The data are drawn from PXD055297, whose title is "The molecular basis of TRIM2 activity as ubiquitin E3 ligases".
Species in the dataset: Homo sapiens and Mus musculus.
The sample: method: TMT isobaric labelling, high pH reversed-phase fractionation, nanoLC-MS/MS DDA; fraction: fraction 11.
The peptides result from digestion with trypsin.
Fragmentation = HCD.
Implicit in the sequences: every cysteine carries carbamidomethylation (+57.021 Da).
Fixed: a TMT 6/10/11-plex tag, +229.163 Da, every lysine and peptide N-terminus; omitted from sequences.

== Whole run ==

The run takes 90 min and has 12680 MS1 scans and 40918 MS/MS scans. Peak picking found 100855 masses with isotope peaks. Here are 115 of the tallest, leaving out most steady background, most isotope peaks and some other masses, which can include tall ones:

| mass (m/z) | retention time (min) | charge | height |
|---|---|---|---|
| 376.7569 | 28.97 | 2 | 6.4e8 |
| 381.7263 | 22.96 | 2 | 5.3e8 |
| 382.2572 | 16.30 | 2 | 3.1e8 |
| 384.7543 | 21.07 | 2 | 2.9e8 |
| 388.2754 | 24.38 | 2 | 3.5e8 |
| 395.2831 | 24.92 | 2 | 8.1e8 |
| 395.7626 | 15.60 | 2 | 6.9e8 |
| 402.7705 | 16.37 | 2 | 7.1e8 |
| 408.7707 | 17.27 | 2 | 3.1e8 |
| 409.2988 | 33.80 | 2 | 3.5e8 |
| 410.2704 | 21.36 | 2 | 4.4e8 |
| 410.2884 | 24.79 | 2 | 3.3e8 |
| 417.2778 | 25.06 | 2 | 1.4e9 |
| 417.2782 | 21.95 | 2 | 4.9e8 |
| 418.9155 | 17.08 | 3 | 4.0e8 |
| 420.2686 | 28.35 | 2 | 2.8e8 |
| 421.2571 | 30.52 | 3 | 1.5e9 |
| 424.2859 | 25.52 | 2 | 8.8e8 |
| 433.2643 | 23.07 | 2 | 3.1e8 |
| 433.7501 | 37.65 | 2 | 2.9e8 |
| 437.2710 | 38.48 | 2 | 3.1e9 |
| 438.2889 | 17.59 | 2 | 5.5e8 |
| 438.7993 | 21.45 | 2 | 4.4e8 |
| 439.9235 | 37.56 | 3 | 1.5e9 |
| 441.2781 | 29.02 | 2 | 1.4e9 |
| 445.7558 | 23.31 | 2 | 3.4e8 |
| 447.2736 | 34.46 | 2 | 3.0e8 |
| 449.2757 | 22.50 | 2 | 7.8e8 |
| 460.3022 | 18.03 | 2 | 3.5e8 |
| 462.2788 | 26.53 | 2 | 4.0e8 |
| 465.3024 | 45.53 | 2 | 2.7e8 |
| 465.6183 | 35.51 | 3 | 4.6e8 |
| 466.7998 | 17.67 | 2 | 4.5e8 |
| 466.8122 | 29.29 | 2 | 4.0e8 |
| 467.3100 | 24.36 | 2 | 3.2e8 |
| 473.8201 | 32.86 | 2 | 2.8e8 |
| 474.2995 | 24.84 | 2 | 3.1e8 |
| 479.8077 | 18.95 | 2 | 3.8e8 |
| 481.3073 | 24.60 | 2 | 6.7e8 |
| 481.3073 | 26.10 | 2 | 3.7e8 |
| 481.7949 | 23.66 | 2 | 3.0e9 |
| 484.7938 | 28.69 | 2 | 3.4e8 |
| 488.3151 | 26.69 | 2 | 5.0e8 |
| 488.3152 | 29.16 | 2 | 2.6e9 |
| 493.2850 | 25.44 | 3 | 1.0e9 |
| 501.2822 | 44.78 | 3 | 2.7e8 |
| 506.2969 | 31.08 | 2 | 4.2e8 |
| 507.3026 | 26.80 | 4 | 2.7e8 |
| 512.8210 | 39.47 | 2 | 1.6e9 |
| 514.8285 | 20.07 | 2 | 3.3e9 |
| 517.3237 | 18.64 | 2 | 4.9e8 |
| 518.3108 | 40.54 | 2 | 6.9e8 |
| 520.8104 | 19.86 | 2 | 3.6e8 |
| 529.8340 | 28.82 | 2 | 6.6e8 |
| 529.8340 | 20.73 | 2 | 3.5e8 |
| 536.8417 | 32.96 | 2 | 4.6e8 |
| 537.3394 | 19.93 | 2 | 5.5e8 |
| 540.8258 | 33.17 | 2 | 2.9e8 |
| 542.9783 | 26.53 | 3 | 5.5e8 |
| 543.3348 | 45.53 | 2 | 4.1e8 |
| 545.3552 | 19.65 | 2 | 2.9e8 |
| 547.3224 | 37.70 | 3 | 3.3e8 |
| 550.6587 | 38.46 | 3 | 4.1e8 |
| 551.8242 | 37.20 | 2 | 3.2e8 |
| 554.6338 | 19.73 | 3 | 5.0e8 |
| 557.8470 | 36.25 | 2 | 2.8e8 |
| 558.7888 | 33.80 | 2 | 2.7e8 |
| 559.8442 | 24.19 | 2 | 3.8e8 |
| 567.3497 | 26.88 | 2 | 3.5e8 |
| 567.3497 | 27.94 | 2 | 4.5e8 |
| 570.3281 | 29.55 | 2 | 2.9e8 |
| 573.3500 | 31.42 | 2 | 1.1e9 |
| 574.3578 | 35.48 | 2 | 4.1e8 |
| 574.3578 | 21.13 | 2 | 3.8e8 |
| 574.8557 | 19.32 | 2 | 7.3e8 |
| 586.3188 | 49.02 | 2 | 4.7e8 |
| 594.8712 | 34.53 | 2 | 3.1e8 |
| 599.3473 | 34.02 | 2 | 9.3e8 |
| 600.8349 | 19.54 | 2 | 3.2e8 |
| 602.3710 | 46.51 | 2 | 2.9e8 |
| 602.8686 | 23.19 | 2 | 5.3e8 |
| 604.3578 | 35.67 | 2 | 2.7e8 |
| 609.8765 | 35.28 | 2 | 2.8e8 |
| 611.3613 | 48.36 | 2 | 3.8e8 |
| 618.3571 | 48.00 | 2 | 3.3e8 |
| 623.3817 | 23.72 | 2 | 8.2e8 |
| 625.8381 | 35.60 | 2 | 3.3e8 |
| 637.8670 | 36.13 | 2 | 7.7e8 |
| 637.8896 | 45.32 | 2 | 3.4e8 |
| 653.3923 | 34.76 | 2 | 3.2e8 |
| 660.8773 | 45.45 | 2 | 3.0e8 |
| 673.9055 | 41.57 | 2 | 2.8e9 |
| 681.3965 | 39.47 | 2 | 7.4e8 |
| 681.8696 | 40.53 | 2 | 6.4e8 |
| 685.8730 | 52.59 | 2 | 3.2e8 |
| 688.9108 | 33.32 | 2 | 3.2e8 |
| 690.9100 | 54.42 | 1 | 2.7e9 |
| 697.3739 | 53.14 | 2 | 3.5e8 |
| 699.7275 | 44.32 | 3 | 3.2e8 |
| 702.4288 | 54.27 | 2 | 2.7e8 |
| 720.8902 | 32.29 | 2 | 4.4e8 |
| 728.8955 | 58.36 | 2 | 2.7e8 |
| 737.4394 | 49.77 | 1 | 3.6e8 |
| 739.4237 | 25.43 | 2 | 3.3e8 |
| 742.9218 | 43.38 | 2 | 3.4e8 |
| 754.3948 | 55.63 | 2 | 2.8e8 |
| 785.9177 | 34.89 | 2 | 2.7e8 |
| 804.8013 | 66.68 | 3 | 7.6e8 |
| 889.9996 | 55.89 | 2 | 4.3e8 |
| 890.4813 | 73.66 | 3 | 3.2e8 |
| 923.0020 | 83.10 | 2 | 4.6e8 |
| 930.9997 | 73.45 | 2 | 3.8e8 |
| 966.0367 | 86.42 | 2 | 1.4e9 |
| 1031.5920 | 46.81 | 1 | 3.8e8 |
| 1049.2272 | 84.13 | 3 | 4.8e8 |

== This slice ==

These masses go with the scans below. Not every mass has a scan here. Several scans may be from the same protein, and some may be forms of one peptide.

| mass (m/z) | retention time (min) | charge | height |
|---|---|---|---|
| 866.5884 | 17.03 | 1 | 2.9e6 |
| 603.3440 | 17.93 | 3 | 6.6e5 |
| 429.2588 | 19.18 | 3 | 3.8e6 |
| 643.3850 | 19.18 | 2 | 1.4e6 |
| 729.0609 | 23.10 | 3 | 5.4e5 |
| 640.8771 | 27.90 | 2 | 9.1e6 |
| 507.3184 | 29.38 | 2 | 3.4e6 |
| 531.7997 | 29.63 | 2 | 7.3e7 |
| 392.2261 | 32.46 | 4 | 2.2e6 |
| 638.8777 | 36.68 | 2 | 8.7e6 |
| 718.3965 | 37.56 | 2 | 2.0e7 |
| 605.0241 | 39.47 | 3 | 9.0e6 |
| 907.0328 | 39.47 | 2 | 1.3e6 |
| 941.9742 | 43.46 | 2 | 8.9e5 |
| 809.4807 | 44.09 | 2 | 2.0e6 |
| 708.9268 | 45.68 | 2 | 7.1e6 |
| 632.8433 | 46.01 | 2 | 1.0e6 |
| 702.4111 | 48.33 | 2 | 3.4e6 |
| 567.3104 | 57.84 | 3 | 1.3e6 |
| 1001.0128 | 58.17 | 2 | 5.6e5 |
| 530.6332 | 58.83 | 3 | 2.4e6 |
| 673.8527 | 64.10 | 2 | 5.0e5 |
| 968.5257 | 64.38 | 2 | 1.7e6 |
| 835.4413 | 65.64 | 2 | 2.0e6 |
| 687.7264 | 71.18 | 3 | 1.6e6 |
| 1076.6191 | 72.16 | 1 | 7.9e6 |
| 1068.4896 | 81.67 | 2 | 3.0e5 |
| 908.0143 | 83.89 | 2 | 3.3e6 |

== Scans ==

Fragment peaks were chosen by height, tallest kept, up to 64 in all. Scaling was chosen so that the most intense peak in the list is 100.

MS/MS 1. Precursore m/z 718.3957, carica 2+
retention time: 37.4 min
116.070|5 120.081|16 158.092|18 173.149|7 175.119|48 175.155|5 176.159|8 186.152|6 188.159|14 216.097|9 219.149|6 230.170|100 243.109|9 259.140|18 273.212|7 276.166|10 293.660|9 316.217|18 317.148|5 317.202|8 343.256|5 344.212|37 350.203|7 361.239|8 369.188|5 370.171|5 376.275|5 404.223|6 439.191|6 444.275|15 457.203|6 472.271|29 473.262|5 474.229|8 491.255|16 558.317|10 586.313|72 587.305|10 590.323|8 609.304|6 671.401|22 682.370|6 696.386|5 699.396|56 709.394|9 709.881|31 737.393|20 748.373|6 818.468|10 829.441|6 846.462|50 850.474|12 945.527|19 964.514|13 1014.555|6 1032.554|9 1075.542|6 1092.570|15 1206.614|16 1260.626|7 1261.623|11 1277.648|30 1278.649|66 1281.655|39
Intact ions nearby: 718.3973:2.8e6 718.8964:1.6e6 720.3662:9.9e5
Sequence: NQNIFVSQTR
Assignment confidence: 99%
Next best: -
Fragment assignments: 230.170: whole tag, 586.313: b3, 699.396: b4, 846.462: b5, 175.119: y1, 344.212: b1, 709.881: parent-17^2, 472.271: b2, 671.401: a4, 737.393: y6, 945.527: b6, 316.217: a1, 259.140: y2-17, 158.092: y1-17, 120.081: imm. F, 491.255: y4, 1092.570: y9, 444.275: a2, 964.514: y8, 850.474: y7, 558.317: a3, 818.468: a5, 276.166: y2, 1032.554: b7, 216.097: int(SQ), 243.109: int(QN), 709.394: parent-18^2, 590.323: y5, 474.229: y4-17, 1075.542: y9-17, 829.441: b5-17, 404.223: y3, 1014.555: b7-18, 682.370: b4-17

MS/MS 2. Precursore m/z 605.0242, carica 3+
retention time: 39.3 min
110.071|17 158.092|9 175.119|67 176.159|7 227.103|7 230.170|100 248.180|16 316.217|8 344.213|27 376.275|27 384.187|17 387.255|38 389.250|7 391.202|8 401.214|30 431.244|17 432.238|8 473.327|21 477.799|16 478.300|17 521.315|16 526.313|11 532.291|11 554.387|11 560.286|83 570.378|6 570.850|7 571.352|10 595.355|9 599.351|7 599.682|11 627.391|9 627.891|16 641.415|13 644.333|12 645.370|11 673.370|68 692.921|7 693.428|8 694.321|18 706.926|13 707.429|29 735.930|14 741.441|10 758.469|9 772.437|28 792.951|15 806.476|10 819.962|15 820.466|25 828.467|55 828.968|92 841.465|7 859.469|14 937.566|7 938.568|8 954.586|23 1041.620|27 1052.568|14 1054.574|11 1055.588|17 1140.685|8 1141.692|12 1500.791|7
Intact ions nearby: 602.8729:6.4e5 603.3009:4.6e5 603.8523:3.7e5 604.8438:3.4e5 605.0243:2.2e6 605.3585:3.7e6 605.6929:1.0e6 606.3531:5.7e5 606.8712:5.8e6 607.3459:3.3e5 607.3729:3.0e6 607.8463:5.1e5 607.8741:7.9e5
Sequence: NSELVSPVKPER
Assignment confidence: 99%
Next best: -
Fragment assignments: 230.170: whole tag, 560.286: b3, 673.370: b4, 175.119: y1, 401.214: y3, 772.437: b5, 344.213: b1, 1041.620: y7, 954.586: y6, 384.187: y3-17, 478.300: y6^2 isotope, 1055.588: b8, 431.244: b2, 521.315: y7^2, 477.799: y6^2, 859.469: b6, 641.415: int(SPVK), 706.926: b9^2, 532.291: a3, 554.387: int(PVK), 599.682: parent-17^3 isotope, 571.352: y8^2 isotope, 741.441: y4-17, 158.092: y1-17, 627.391: y9^2, 758.469: y4, 1140.685: y8, 938.568: y6-17 isotope, 316.217: a1, 841.465: b6-18, 937.566: y6-17, 570.850: y8^2, 599.351: parent-17^3, 227.103: int(PE)

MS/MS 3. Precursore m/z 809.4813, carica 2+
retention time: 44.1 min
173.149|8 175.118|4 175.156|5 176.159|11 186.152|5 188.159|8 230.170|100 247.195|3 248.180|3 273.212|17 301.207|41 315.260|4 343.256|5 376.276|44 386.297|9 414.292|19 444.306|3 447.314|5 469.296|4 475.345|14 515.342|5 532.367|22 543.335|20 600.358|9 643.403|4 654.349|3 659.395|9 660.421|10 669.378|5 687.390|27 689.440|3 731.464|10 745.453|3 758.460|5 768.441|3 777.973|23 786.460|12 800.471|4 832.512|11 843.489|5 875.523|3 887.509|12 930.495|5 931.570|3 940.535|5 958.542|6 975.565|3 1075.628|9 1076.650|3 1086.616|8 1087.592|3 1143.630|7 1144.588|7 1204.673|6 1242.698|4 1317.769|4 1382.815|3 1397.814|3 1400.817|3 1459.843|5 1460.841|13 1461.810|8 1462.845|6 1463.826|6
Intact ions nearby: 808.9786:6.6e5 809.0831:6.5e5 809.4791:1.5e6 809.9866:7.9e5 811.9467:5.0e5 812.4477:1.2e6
Sequence: AIEGSVTAQGVK
Assignment confidence: 99%
Next best: -
Fragment assignments: 230.170: whole tag, 376.276: y1, 301.207: b1, 687.390: b5, 532.367: y3, 543.335: b3, 414.292: b2, 273.212: a1, 475.345: y2, 887.509: b7, 786.460: b6, 832.512: y6, 731.464: y5, 660.421: y4, 659.395: y11^2, 600.358: b4, 386.297: a2, 1075.628: y9, 1086.616: b9, 1143.630: b10, 958.542: b8, 1204.673: y10, 515.342: a3, 669.378: b5-18, 940.535: b8-18, 758.460: a6, 1317.769: y11, 800.471: parent-18^2, 1242.698: b11, 643.403: y4-17, 931.570: y7, 768.441: b6-18

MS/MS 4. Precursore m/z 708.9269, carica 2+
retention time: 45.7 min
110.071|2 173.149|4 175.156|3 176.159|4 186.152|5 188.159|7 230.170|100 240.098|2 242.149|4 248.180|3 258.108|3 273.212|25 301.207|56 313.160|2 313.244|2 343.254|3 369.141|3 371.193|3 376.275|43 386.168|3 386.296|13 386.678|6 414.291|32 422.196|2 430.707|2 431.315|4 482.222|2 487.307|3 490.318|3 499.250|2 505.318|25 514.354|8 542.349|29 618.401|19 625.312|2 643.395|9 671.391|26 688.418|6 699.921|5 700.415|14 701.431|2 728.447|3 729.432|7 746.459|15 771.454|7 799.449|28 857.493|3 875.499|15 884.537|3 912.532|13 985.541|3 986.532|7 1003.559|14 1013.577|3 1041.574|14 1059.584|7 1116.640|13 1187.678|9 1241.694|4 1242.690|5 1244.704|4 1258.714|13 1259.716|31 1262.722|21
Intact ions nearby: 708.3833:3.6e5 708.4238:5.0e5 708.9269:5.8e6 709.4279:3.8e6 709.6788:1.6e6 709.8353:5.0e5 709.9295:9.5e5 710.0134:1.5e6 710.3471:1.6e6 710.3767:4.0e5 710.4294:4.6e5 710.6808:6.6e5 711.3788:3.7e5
Sequence: ALQEQLEK
Assignment confidence: 99%
Next best: -
Fragment assignments: 230.170: whole tag, 301.207: b1, 376.275: y1, 414.291: b2, 542.349: b3, 799.449: b5, 671.391: b4, 505.318: y2, 273.212: a1, 618.401: y3, 746.459: y4, 875.499: y5, 700.415: parent-17^2, 1003.559: y6, 1041.574: b7, 912.532: b6, 1116.640: y7, 386.296: a2, 643.395: a4, 514.354: a3, 771.454: a5, 986.532: y6-17, 729.432: y4-17, 699.921: parent-18^2, 242.149: int(LQ), 857.493: y5-18, 386.168: int(QEQ), 884.537: a6, 487.307: y2-18, 985.541: y6-18, 371.193: int(LQE), 728.447: y4-18, 258.108: int(QE), 1013.577: a7, 240.098: int(QE-18), 499.250: int(LQEQ)

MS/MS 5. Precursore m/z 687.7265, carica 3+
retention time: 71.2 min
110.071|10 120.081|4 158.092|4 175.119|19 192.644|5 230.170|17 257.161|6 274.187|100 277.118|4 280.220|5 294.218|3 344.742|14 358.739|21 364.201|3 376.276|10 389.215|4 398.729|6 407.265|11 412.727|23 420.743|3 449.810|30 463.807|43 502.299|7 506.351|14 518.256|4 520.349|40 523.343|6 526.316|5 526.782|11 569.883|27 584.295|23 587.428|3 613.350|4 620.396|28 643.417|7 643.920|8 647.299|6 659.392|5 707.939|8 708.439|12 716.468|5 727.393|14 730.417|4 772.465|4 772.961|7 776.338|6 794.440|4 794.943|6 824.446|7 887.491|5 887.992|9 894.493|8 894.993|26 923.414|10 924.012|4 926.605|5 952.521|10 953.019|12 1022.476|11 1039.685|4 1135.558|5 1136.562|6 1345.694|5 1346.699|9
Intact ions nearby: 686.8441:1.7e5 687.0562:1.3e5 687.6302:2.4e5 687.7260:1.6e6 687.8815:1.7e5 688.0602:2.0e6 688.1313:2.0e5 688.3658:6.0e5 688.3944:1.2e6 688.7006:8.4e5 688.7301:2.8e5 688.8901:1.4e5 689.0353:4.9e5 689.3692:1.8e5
Sequence: KEPLIVFEEEDVR
Assignment confidence: 99%
Next best: -
Fragment assignments: 274.187: y2, 463.807: b4^2, 520.349: b5^2, 569.883: b6^2, 358.739: b2^2, 175.119: y1, 230.170: whole tag, 708.439: b8^2 isotope, 407.265: b3^2, 1022.476: y8, 923.414: y7, 707.939: b8^2, 894.493: b11^2, 643.920: b7^2 isotope, 643.417: b7^2, 1136.562: y9 isotope, 257.161: y2-17, 647.299: y5, 776.338: y6, 926.605: b4, 1135.558: y9, 716.468: b2, 1345.694: y11, 1039.685: b5, 158.092: y1-17, 120.081: imm. F, 389.215: y3, 772.465: b9^2, 518.256: y4, 277.118: int(FE), 294.218: b1^2, 587.428: b1

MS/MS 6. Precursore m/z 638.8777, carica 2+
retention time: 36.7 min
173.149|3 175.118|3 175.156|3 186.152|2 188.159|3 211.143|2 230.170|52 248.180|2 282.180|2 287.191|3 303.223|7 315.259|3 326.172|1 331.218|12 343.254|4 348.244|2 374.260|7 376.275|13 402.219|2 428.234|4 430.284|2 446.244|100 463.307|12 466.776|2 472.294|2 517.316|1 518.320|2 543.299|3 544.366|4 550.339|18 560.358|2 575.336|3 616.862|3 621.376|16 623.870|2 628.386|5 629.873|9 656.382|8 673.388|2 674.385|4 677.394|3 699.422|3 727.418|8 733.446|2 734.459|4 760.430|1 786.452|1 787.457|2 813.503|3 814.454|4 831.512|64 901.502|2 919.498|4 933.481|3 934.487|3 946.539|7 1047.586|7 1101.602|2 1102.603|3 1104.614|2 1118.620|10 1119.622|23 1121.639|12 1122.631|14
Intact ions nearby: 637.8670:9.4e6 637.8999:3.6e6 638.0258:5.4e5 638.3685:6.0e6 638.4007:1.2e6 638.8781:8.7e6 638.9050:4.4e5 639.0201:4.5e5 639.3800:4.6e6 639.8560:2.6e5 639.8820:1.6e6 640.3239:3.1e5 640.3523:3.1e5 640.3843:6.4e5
Sequence: TDPLASSK
Assignment confidence: 99%
Next best: -
Fragment assignments: 446.244: b2, 831.512: y6, 230.170: whole tag, 550.339: y3, 621.376: y4, 376.275: y1, 463.307: y2, 331.218: b1, 629.873: parent-18^2, 727.418: b5, 656.382: b4, 303.223: a1, 946.539: y7, 628.386: a4, 734.459: y5, 814.454: b6, 428.234: b2-18, 699.422: a5, 813.503: y6-18, 543.299: b3, 282.180: int(PLA), 211.143: int(PL), 786.452: a6, 326.172: int(DPL)

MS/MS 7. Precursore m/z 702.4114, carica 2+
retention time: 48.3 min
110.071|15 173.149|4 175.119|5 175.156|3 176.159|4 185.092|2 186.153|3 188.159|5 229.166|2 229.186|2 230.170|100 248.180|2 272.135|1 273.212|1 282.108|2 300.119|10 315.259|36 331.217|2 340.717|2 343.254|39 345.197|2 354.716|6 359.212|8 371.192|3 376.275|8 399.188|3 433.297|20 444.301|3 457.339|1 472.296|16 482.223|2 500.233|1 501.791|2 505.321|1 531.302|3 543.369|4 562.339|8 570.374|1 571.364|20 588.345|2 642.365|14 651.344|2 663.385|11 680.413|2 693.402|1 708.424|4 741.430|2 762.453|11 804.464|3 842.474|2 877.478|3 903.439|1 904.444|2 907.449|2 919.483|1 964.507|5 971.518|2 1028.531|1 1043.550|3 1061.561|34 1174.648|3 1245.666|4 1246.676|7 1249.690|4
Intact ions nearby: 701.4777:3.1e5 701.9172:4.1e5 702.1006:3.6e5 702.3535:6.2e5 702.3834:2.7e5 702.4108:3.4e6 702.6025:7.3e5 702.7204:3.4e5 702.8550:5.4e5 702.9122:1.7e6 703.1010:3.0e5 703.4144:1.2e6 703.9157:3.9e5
Sequence: LPSDVTEGK
Assignment confidence: 99%
Next best: -
Fragment assignments: 230.170: whole tag, 343.254: b1, 315.259: a1, 1061.561: y8, 433.297: y2, 642.365: b4, 762.453: y5, 663.385: y4, 300.119: int(PSD), 562.339: y3, 376.275: y1, 964.507: y7, 399.188: int(PSDV), 1043.550: y8-18, 877.478: y6, 741.430: b5, 971.518: b7, 282.108: int(PSD-18), 842.474: b6, 185.092: int(PS), 500.233: int(PSDVT), 693.402: parent-18^2, 1028.531: b8

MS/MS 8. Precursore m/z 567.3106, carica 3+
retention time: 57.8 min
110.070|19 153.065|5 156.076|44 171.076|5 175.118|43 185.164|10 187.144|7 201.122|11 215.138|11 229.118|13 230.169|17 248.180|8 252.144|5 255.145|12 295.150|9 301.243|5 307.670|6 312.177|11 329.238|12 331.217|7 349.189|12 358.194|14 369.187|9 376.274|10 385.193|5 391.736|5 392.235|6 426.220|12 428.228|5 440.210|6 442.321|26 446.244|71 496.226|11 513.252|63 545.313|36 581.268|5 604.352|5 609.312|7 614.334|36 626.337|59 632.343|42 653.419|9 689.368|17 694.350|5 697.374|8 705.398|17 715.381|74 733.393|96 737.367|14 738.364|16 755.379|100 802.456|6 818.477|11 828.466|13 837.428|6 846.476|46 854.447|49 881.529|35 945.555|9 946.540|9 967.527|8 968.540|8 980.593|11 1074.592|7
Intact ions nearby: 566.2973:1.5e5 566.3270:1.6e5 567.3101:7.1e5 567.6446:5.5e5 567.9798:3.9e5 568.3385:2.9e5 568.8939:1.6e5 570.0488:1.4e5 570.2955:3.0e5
Sequence: TDVSTLVELSNHR
Assignment confidence: 99%
Next best: -
Fragment assignments: 755.379: y6, 733.393: b5, 715.381: b5-18, 446.244: b2, 513.252: y4, 626.337: y5, 854.447: y7, 846.476: b6, 175.118: y1, 632.343: b4, 545.313: b3, 614.334: b4-18, 110.070: imm. H, 705.398: a5, 230.169: whole tag, 737.367: y6-18, 229.118: int(VE), 828.466: b6-18, 426.220: y3, 496.226: y4-17, 215.138: int(TL), 818.477: a6, 201.122: int(LS), 312.177: y2, 369.187: y6-18^2, 295.150: y2-17, 967.527: y8, 609.312: y5-17, 187.144: int(TL-28), 331.217: b1, 1074.592: b8, 837.428: y7-17, 604.352: a4

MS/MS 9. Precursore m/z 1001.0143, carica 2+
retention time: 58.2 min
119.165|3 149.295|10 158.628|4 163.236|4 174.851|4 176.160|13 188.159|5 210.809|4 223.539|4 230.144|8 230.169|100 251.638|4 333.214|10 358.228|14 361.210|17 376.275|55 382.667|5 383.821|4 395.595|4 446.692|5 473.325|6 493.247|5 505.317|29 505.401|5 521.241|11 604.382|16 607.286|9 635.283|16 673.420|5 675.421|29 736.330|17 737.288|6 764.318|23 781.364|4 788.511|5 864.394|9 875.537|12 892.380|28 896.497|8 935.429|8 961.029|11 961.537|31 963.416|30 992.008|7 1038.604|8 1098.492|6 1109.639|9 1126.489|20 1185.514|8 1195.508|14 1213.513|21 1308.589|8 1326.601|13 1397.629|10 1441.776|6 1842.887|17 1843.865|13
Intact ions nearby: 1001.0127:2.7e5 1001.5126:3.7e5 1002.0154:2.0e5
Sequence: MCNEQAYSLAVEK
Assignment confidence: 50%
Next best: MCNEQAYSIAVEK (50%)
The sequence fits with Ile and with Leu.
Fragment assignments under the best match: 230.169: whole tag, 376.275: y1, 963.416: b6, 675.421: y4, 505.317: y2, 892.380: b5, 764.318: b4, 1213.513: b8, 1126.489: b7, 736.330: a4, 361.210: b1, 604.382: y3, 635.283: b3, 1195.508: b8-18, 1326.601: b9, 875.537: y6, 521.241: b2, 1397.629: b10, 333.214: a1, 607.286: a3, 1109.639: y8, 864.394: a5, 1038.604: y7, 935.429: a6, 1308.589: b9-18, 1185.514: a8, 992.008: parent-18^2, 1098.492: a7, 493.247: a2, 788.511: y5

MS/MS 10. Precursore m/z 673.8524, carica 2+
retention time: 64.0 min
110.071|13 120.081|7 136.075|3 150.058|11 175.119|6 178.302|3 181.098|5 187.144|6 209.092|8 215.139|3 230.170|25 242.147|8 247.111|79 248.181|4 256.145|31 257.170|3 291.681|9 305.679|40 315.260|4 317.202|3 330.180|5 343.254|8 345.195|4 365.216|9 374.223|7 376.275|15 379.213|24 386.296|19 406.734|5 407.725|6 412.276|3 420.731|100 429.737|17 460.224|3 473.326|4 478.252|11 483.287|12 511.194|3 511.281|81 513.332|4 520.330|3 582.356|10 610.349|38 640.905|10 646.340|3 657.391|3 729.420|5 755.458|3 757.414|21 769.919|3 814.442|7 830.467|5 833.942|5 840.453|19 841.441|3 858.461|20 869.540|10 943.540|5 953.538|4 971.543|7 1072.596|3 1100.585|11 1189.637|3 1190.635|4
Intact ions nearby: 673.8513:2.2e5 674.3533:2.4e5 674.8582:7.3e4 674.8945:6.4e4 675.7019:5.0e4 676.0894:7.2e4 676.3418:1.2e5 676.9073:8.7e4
Sequence: SGHVFTIEPM
Assignment confidence: 99%
Next best: -
Fragment assignments: 420.731: b6-18^2, 511.281: b3, 247.111: y2, 610.349: b4, 230.170: whole tag, 379.213: b5^2, 757.414: b5, 858.461: b6, 840.453: b6-18, 429.737: b6^2, 110.071: imm. H, 483.287: a3, 1100.585: b8, 150.058: y1, 582.356: a4, 971.543: b7, 120.081: imm. F, 374.223: b2, 187.144: int(TI-28), 729.420: a5, 830.467: a6, 953.538: b7-18, 317.202: b1, 215.139: int(TI), 1072.596: a8

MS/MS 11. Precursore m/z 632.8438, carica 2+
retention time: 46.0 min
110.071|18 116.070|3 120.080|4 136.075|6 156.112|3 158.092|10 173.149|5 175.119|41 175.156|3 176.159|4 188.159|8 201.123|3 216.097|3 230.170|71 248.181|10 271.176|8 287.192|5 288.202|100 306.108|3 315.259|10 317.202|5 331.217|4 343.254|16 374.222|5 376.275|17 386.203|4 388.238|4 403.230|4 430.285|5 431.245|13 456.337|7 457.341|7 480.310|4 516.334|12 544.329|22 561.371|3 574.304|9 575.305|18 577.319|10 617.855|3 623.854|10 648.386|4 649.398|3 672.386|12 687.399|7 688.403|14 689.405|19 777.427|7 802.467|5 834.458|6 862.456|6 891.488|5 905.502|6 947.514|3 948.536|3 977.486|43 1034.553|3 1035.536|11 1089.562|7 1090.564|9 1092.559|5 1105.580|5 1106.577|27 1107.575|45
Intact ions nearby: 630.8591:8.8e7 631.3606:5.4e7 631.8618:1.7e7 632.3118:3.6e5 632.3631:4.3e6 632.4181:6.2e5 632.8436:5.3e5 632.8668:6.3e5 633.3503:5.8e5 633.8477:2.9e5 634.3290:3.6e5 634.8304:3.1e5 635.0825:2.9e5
Sequence: GSGIQW(kyn)DLR
Assignment confidence: 90%
Next best: -
Fragment assignments: 288.202: y2, 230.170: whole tag, 977.486: b7, 175.119: y1, 544.329: b4, 431.245: b3, 516.334: a4, 672.386: b5, 158.092: y1-17, 1090.564: b8, 271.176: y2-17, 862.456: b6, 287.192: b1, 374.222: b2, 403.230: y3, 386.203: y3-17

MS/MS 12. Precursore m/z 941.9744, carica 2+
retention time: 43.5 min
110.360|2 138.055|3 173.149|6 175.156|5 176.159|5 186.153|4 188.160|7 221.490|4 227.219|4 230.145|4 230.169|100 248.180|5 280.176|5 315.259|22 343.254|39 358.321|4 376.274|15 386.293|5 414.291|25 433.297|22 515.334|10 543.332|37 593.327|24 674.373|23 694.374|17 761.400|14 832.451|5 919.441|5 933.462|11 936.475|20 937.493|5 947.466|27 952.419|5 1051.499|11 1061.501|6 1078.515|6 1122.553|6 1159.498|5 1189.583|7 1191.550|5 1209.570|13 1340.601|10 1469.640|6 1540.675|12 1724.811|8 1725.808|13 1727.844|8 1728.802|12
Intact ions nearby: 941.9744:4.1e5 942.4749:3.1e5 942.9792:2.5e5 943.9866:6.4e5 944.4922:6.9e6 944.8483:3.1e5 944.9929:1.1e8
Sequence: LAEMSADNQTCGK
Assignment confidence: 99%
Next best: -
Fragment assignments: 230.169: whole tag, 343.254: b1, 543.332: b3, 947.466: b7, 414.291: b2, 593.327: y3, 674.373: b4, 315.259: a1, 433.297: y2, 936.475: y6, 694.374: y4, 376.274: y1, 761.400: b5, 1209.570: y9, 1540.675: y12, 1051.499: y7, 933.462: parent-17^2, 515.334: a3, 1340.601: y10, 1189.583: b9, 1122.553: y8, 1061.501: b8, 1469.640: y11, 1191.550: y9-18, 832.451: b6, 919.441: y6-17, 386.293: a2

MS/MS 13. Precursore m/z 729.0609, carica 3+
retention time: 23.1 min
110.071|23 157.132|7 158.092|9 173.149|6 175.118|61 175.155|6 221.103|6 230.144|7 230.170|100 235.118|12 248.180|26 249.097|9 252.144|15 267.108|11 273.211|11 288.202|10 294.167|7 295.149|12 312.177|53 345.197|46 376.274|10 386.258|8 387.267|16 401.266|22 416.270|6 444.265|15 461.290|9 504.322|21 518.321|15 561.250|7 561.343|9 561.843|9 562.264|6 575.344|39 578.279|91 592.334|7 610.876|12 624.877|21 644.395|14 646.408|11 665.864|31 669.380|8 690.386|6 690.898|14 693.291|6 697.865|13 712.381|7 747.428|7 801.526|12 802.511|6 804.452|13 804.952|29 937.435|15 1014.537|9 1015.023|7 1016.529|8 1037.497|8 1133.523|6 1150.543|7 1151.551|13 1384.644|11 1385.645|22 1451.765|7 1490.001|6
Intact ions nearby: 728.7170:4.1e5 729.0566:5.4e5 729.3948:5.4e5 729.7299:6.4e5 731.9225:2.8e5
Sequence: DVKPHNVMIDHEHR
Assignment confidence: 99%
Next best: -
Fragment assignments: 230.170: whole tag, 578.279: y4, 175.118: y1, 312.177: y2, 345.197: b1, 575.344: b6^2, 110.071: imm. H, 401.266: b3^2, 624.877: b7^2, 444.265: b2, 518.321: b5^2, 937.435: y7, 804.452: b10^2, 801.526: b3, 295.149: y2-17, 235.118: int(PH), 267.108: int(HE), 1384.644: y11, 158.092: y1-17, 249.097: int(HE-18), 294.167: y2-18, 561.250: y4-17, 1150.543: y9, 416.270: a2, 1133.523: y9-17, 690.386: b8^2

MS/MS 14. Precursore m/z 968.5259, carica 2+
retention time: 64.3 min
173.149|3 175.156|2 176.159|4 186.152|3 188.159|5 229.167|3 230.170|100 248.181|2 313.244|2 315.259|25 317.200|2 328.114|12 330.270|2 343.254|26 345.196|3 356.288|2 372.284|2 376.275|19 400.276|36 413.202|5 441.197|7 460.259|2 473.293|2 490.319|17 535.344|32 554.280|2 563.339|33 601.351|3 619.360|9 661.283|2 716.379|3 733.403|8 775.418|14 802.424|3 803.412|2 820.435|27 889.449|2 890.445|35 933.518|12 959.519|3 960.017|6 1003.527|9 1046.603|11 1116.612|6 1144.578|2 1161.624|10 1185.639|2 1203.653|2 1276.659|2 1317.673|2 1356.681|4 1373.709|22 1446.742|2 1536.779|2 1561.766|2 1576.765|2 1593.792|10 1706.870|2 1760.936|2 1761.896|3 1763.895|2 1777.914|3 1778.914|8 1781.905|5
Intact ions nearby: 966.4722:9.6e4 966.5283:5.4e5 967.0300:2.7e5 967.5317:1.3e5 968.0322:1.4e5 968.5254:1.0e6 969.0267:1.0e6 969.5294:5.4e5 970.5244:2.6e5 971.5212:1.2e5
Sequence: IGYPDDIISNENK
Assignment confidence: 99%
Next best: -
Fragment assignments: 230.170: whole tag, 400.276: b2, 890.445: b6, 563.339: b3, 535.344: a3, 820.435: y5, 343.254: b1, 315.259: a1, 1373.709: y10, 376.275: y1, 490.319: y2, 775.418: b5, 328.114: int(PDD), 933.518: y6, 1046.603: y7, 1161.624: y8, 1593.792: y12, 1003.527: b7, 619.360: y3, 733.403: y4, 441.197: int(PDDI), 1116.612: b8, 960.017: parent-17^2, 1356.681: y10-17, 959.519: parent-18^2, 802.424: y5-18, 601.351: y3-18, 716.379: y4-17, 1203.653: b9, 1446.742: b11, 803.412: y5-17, 554.280: int(PDDII), 473.293: y2-17, 1536.779: y11, 1185.639: b9-18, 1576.765: y12-17, 372.284: a2, 1276.659: y9

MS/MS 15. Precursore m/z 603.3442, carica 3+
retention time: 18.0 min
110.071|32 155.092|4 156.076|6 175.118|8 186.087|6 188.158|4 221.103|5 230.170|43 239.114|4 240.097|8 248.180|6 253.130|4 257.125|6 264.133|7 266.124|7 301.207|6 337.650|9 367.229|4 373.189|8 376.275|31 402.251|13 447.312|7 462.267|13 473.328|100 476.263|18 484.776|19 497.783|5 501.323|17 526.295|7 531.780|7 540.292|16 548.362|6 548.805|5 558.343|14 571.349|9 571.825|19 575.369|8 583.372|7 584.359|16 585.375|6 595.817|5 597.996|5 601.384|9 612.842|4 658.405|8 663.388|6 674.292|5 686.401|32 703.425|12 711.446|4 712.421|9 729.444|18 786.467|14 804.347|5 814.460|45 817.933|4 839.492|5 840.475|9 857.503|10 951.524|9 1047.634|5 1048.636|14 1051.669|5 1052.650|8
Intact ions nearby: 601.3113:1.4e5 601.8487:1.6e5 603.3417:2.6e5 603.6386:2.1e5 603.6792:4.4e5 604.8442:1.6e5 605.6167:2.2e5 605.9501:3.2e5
Sequence: ATVGQQHQQQPK
Assignment confidence: 99%
Next best: -
Fragment assignments: 473.328: y2, 814.460: b6, 230.170: whole tag, 110.071: imm. H, 686.401: b5, 376.275: y1, 476.263: b7^2, 729.444: y4, 501.323: b3, 540.292: b8^2, 584.359: y3-17, 558.343: b4, 786.467: a6, 402.251: b2, 857.503: y5, 712.421: y4-17, 951.524: b7, 840.475: y5-17, 601.384: y3, 658.405: a5, 266.124: int(QH), 583.372: y3-18, 531.780: b8-17^2, 257.125: int(QQ), 301.207: b1, 186.087: int(GQ), 497.783: y6^2

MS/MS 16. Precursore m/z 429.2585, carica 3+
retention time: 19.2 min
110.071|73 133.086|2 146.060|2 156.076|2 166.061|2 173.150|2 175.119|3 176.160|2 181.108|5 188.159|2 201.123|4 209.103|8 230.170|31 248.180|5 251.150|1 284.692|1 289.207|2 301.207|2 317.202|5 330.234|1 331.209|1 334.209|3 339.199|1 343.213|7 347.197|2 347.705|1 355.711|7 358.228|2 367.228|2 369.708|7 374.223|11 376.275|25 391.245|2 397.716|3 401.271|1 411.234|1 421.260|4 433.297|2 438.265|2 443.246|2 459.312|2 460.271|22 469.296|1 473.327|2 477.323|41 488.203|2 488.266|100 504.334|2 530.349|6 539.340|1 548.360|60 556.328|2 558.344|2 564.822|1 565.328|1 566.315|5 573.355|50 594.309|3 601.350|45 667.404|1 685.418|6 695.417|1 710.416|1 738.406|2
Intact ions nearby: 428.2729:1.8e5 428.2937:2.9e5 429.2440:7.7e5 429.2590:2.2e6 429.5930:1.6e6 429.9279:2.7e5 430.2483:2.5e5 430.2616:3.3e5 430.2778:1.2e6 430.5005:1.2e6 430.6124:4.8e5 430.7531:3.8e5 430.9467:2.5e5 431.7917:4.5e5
Sequence: SGNIHATK
Assignment confidence: 99%
Next best: -
Fragment assignments: 488.266: b3, 110.071: imm. H, 548.360: y3, 573.355: a4, 601.350: b4, 477.323: y2, 230.170: whole tag, 376.275: y1, 460.271: a3, 374.223: b2, 209.103: int(HA), 369.708: b5^2, 343.213: y4^2, 530.349: y3-18, 685.418: y4, 317.202: b1, 181.108: int(HA-28), 334.209: y4-18^2, 459.312: y2-18, 391.245: y5-17^2, 738.406: b5, 289.207: a1, 251.150: int(IH), 710.416: a5, 667.404: y4-18

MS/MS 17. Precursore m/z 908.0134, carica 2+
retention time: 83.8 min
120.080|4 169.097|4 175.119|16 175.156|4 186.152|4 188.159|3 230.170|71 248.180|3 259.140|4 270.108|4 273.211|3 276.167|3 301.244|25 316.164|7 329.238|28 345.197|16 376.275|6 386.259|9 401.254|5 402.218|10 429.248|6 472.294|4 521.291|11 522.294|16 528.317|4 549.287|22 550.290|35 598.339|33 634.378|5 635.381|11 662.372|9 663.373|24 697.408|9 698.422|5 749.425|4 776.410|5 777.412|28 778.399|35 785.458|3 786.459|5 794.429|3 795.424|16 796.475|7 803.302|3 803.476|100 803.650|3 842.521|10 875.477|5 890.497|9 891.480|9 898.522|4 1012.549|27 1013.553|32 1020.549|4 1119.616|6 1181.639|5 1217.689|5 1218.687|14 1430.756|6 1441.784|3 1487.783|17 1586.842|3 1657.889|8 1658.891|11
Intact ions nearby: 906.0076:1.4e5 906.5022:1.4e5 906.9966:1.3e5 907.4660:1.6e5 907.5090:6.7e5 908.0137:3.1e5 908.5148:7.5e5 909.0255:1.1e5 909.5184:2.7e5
Sequence: VGPDVVTDPAFLVTR
Assignment confidence: 99%
Next best: -
Fragment assignments: 803.476: y7, 230.170: whole tag, 598.339: b4, 1013.553: b8 isotope, 329.238: b1, 1012.549: b8, 301.244: a1, 175.119: y1, 635.381: y5, 386.259: b2, 697.408: b5, 796.475: b6, 316.164: int(PAF), 429.248: int(PAFL), 1217.689: y11, 259.140: y2-17, 528.317: int(PAFLV), 120.080: imm. F, 270.108: int(GPD), 276.167: y2, 785.458: y7-18

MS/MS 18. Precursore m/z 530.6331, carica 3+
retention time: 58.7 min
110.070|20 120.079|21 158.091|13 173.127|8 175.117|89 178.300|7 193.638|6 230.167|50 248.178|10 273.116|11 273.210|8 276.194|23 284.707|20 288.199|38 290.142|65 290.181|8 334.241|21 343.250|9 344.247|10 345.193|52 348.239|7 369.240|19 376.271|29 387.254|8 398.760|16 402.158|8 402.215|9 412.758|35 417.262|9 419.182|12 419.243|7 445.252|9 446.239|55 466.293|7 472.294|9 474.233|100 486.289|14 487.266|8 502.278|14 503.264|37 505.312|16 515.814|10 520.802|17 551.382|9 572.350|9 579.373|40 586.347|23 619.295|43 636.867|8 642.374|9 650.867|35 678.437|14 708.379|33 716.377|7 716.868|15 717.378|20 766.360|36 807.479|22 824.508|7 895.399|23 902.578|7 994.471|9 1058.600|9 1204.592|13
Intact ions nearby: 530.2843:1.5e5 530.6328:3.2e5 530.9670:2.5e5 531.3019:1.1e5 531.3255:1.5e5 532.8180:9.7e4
Sequence: RPIVEFSLEDR
Assignment confidence: 99%
Next best: -
Fragment assignments: 175.117: y1, 290.142: y2, 230.167: whole tag, 619.295: y5, 579.373: b3-17, 766.360: y6, 650.867: b9^2, 412.758: b5^2, 708.379: b10^2, 895.399: y7, 586.347: b8^2, 807.479: b5-17, 120.079: imm. F, 520.802: b7-18^2, 678.437: b4-17, 486.289: b6^2, 158.091: y1-17, 1204.592: y10, 419.182: y3, 273.116: y2-17, 994.471: y8, 1058.600: b7, 402.158: y3-17, 824.508: b5, 348.239: b4^2, 466.293: b2-17, 193.638: b1^2

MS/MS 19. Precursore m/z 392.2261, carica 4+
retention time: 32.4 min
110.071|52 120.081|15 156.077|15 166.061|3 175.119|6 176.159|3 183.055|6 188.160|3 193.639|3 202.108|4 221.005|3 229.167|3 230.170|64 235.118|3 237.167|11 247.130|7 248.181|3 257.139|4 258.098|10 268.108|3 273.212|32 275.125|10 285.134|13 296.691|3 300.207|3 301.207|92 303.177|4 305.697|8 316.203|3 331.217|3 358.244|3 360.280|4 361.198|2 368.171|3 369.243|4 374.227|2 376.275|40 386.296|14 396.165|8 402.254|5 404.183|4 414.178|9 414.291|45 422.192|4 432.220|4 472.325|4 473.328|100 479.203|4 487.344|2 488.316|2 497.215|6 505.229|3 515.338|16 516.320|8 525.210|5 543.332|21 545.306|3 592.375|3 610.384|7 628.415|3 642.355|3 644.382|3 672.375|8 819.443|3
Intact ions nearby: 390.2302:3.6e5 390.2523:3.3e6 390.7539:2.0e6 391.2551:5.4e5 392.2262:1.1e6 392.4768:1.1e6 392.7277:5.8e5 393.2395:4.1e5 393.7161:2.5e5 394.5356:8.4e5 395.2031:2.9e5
Sequence: ALEEFHHPK
Assignment confidence: 99%
Next best: -
Fragment assignments: 473.328: y2, 301.207: b1, 230.170: whole tag, 110.071: imm. H, 414.291: b2, 376.275: y1, 273.212: a1, 543.332: b3, 515.338: a3, 120.081: imm. F, 386.296: a2, 285.134: int(FH), 237.167: y2^2, 275.125: int(HH), 414.178: int(EFH), 396.165: int(EFH-18), 672.375: b4, 305.697: y3^2, 247.130: int(HH-28), 610.384: y3, 257.139: int(FH-28), 422.192: int(FHH), 235.118: int(HP), 819.443: b5, 644.382: a4, 592.375: y3-18, 374.227: y4^2

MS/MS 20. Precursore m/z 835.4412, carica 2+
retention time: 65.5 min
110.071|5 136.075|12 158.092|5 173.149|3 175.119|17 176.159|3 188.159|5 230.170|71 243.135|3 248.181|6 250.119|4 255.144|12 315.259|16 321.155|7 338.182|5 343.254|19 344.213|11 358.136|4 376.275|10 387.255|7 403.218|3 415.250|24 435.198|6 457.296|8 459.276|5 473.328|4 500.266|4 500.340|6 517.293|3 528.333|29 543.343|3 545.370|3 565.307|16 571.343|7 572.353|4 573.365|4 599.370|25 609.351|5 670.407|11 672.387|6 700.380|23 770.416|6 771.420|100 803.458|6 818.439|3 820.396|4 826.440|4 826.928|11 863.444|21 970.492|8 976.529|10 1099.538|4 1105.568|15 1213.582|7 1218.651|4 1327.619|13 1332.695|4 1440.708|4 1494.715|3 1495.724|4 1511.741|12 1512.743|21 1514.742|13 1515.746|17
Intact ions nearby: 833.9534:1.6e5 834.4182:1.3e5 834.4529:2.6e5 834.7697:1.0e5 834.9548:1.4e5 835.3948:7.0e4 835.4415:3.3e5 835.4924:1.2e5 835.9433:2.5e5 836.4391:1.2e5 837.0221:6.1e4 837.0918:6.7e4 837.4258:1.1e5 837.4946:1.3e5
Sequence: LNNEYLELNYR
Assignment confidence: 99%
Next best: -
Fragment assignments: 230.170: whole tag, 700.380: b4, 863.444: b5, 343.254: b1, 175.119: y1, 565.307: y4, 315.259: a1, 1105.568: b7, 1327.619: y10, 136.075: imm. Y, 826.928: parent-17^2, 976.529: b6, 457.296: b2, 970.492: y7, 571.343: b3, 321.155: y2-17, 1213.582: y9, 435.198: y3-17, 672.387: a4, 158.092: y1-17, 338.182: y2, 1218.651: b8, 358.136: int(NNE), 826.440: parent-18^2, 1099.538: y8, 1332.695: b9, 543.343: a3

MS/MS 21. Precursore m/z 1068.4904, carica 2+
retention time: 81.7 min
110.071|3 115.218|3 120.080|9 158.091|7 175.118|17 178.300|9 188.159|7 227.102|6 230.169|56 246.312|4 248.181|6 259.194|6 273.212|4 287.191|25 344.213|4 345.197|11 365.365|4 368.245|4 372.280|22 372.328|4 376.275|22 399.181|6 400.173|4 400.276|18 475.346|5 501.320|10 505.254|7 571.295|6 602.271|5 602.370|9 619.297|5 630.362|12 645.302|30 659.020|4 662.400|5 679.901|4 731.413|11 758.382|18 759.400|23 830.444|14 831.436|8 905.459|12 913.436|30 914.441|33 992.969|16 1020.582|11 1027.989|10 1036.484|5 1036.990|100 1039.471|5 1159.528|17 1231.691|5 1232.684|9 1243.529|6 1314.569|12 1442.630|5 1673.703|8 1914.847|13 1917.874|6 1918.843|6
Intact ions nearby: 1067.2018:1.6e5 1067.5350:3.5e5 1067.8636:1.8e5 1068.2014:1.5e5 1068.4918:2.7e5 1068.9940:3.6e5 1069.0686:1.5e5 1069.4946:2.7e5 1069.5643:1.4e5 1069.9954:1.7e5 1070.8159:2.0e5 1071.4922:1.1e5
Sequence: GITEEAM(ox)MDFFNAQMR
Assignment confidence: 55%
Next best: GITEEAMM(ox)DFFNAQMR (45%)
The fragments leave the site open.
Fragment assignments under the best match: 230.169: whole tag, 914.441: y7 isotope, 913.436: y7, 287.191: b1, 759.400: b5, 372.280: a2, 400.276: b2, 175.118: y1, 830.444: b6, 630.362: b4, 731.413: a5, 501.320: b3, 602.370: a4, 120.080: imm. F, 505.254: y4, 158.091: y1-17, 259.194: a1, 619.297: y5, 1036.484: parent-64^2, 602.271: y5-17

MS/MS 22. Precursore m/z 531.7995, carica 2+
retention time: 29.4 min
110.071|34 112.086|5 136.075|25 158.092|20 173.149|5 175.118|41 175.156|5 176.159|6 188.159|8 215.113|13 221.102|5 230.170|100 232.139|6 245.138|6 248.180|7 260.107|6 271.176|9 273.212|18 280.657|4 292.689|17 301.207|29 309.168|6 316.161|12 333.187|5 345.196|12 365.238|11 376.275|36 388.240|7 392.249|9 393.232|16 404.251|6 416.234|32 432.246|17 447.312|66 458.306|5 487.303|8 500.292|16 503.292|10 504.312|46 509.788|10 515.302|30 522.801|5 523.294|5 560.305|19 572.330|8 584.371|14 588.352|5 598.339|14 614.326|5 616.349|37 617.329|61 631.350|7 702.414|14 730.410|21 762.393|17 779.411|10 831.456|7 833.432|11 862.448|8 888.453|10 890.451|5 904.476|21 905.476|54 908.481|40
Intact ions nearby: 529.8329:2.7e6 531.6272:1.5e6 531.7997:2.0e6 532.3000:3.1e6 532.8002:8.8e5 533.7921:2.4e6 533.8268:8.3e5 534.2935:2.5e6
Sequence: AMQGLTGR
Assignment confidence: 99%
Next best: -
Fragment assignments: 230.170: whole tag, 617.329: b4, 175.118: y1, 301.207: b1, 730.410: b5, 158.092: y1-17, 560.305: b3, 273.212: a1, 432.246: b2, 762.393: y7, 702.414: a5, 215.113: y2-17, 316.161: y3-17, 503.292: y5, 631.350: y6, 831.456: b6, 232.139: y2, 404.251: a2, 112.086: imm. R-17, 333.187: y3, 614.326: y6-17

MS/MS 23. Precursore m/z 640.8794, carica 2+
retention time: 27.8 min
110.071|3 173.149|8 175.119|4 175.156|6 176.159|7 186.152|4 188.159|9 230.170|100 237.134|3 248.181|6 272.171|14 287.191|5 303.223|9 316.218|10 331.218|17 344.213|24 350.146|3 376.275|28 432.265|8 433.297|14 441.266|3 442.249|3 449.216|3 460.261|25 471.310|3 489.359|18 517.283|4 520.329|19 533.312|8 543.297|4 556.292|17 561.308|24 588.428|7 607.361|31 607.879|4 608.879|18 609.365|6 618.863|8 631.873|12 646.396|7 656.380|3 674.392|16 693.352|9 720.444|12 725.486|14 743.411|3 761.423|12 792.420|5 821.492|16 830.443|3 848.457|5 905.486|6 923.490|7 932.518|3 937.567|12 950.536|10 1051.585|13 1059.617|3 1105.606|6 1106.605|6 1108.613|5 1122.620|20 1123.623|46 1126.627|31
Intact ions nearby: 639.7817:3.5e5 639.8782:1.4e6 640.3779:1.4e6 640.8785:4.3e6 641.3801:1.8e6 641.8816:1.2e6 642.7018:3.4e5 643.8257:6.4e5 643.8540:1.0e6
Sequence: TETLSSGK
Assignment confidence: 99%
Next best: -
Fragment assignments: 230.170: whole tag, 607.361: y4, 376.275: y1, 460.261: b2, 561.308: b3, 520.329: y3, 331.218: b1, 674.392: b4, 821.492: y6, 433.297: y2, 631.873: parent-18^2, 761.423: b5, 720.444: y5, 950.536: y7, 303.223: a1, 432.265: a2, 533.312: a3, 646.396: a4, 905.486: b7, 848.457: b6, 543.297: b3-18, 743.411: b5-18, 656.380: b4-18, 932.518: y7-18, 830.443: b6-18, 442.249: b2-18
Probable co-eluting peptide: NPDHVLK/2 at m/z 640.89, with 441.266: b2, 489.359: y2, 556.292: b3, 588.428: y3, 693.352: b4, 725.486: y4, 792.420: b5, 937.567: y6

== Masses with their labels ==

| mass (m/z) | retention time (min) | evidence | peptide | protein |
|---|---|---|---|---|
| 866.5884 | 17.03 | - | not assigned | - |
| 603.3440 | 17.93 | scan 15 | ATVGQQHQQQPK | Ylpm1 |
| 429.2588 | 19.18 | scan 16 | SGNIHATK | Cdh11 |
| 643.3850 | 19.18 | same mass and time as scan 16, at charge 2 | SGNIHATK | Cdh11 |
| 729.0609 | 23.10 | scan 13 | DVKPHNVMIDHEHR | Csnk2a1 (or a close relative) |
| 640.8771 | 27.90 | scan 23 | TETLSSGK | Gprin1 |
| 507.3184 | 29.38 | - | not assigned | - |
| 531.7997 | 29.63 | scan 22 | AMQGLTGR | U2af2 |
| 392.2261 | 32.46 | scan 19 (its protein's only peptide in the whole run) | ALEEFHHPK | Hykk (rests on one peptide) |
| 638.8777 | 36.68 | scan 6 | TDPLASSK | Gprin1 |
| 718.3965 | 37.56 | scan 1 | NQNIFVSQTR | Rbm28 |
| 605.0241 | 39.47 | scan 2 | NSELVSPVKPER | Gprin1 |
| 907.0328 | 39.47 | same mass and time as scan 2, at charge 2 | NSELVSPVKPER | Gprin1 |
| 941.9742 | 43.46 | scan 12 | LAEMSADNQTCGK | Ylpm1 |
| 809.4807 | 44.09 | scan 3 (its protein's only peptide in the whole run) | AIEGSVTAQGVK | Clcn2 (rests on one peptide) |
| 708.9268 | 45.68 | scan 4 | ALQEQLEK | Pnn |
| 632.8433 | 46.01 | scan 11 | GSGIQW(kyn)DLR | Ndufs2 |
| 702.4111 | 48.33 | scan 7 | LPSDVTEGK | Rbm28 |
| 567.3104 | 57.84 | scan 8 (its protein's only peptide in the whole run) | TDVSTLVELSNHR | Rnd3 (rests on one peptide) |
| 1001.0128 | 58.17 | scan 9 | MCNEQAYSLAVEK (I or L uncertain) | Ndufs2 |
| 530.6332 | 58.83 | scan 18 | RPIVEFSLEDR | Rbm28 |
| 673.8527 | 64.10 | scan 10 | SGHVFTIEPM | Metap1 |
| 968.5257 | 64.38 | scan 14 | IGYPDDIISNENK | Mme |
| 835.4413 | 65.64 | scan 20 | LNNEYLELNYR | Mme |
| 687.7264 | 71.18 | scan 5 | KEPLIVFEEEDVR | Cdh11 |
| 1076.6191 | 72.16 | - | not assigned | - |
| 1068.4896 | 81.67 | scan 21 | GITEEAM(ox)MDFFNAQMR (site uncertain) | U2af2 |
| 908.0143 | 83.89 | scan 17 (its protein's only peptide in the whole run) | VGPDVVTDPAFLVTR | Imp3 (rests on one peptide) |

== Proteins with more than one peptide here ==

- Scans 1, 7 and 18: 3 peptides of RNA-binding protein 28 (Rbm28, Q8CGC6). These scans cover residues 317-325, 469-478 and 562-572 of its 750 residues.
- Scans 2, 6 and 23: 3 peptides of G protein-regulated inducer of neurite outgrowth 1 (Gprin1, Q3UNH4). These scans cover residues 364-375, 389-396 and 475-482 of its 932 residues.
- Scans 5 and 16: 2 peptides of Cadherin-11 (Cdh11, P55288). These scans cover residues 107-114 and 645-657 of its 796 residues.
- Scans 9 and 11: 2 peptides of NADH dehydrogenase [ubiquinone] iron-sulfur protein 2, mitochondrial (Ndufs2, Q91WD5). These scans cover residues 145-157 and 295-303 of its 463 residues.
- Scans 12 and 15: 2 peptides of YLP motif-containing protein 1 (Ylpm1, D3YWX2). These scans cover residues 837-848 and 1950-1962 of its 2139 residues.
- Scans 14 and 20: 2 peptides of Neprilysin (Mme, Q61391). These scans cover residues 480-503 of its 750 residues.
- Scans 21 and 22: 2 peptides of Splicing factor U2AF 65 kDa subunit (U2af2, P26369). These scans cover residues 159-174 and 445-452 of its 475 residues.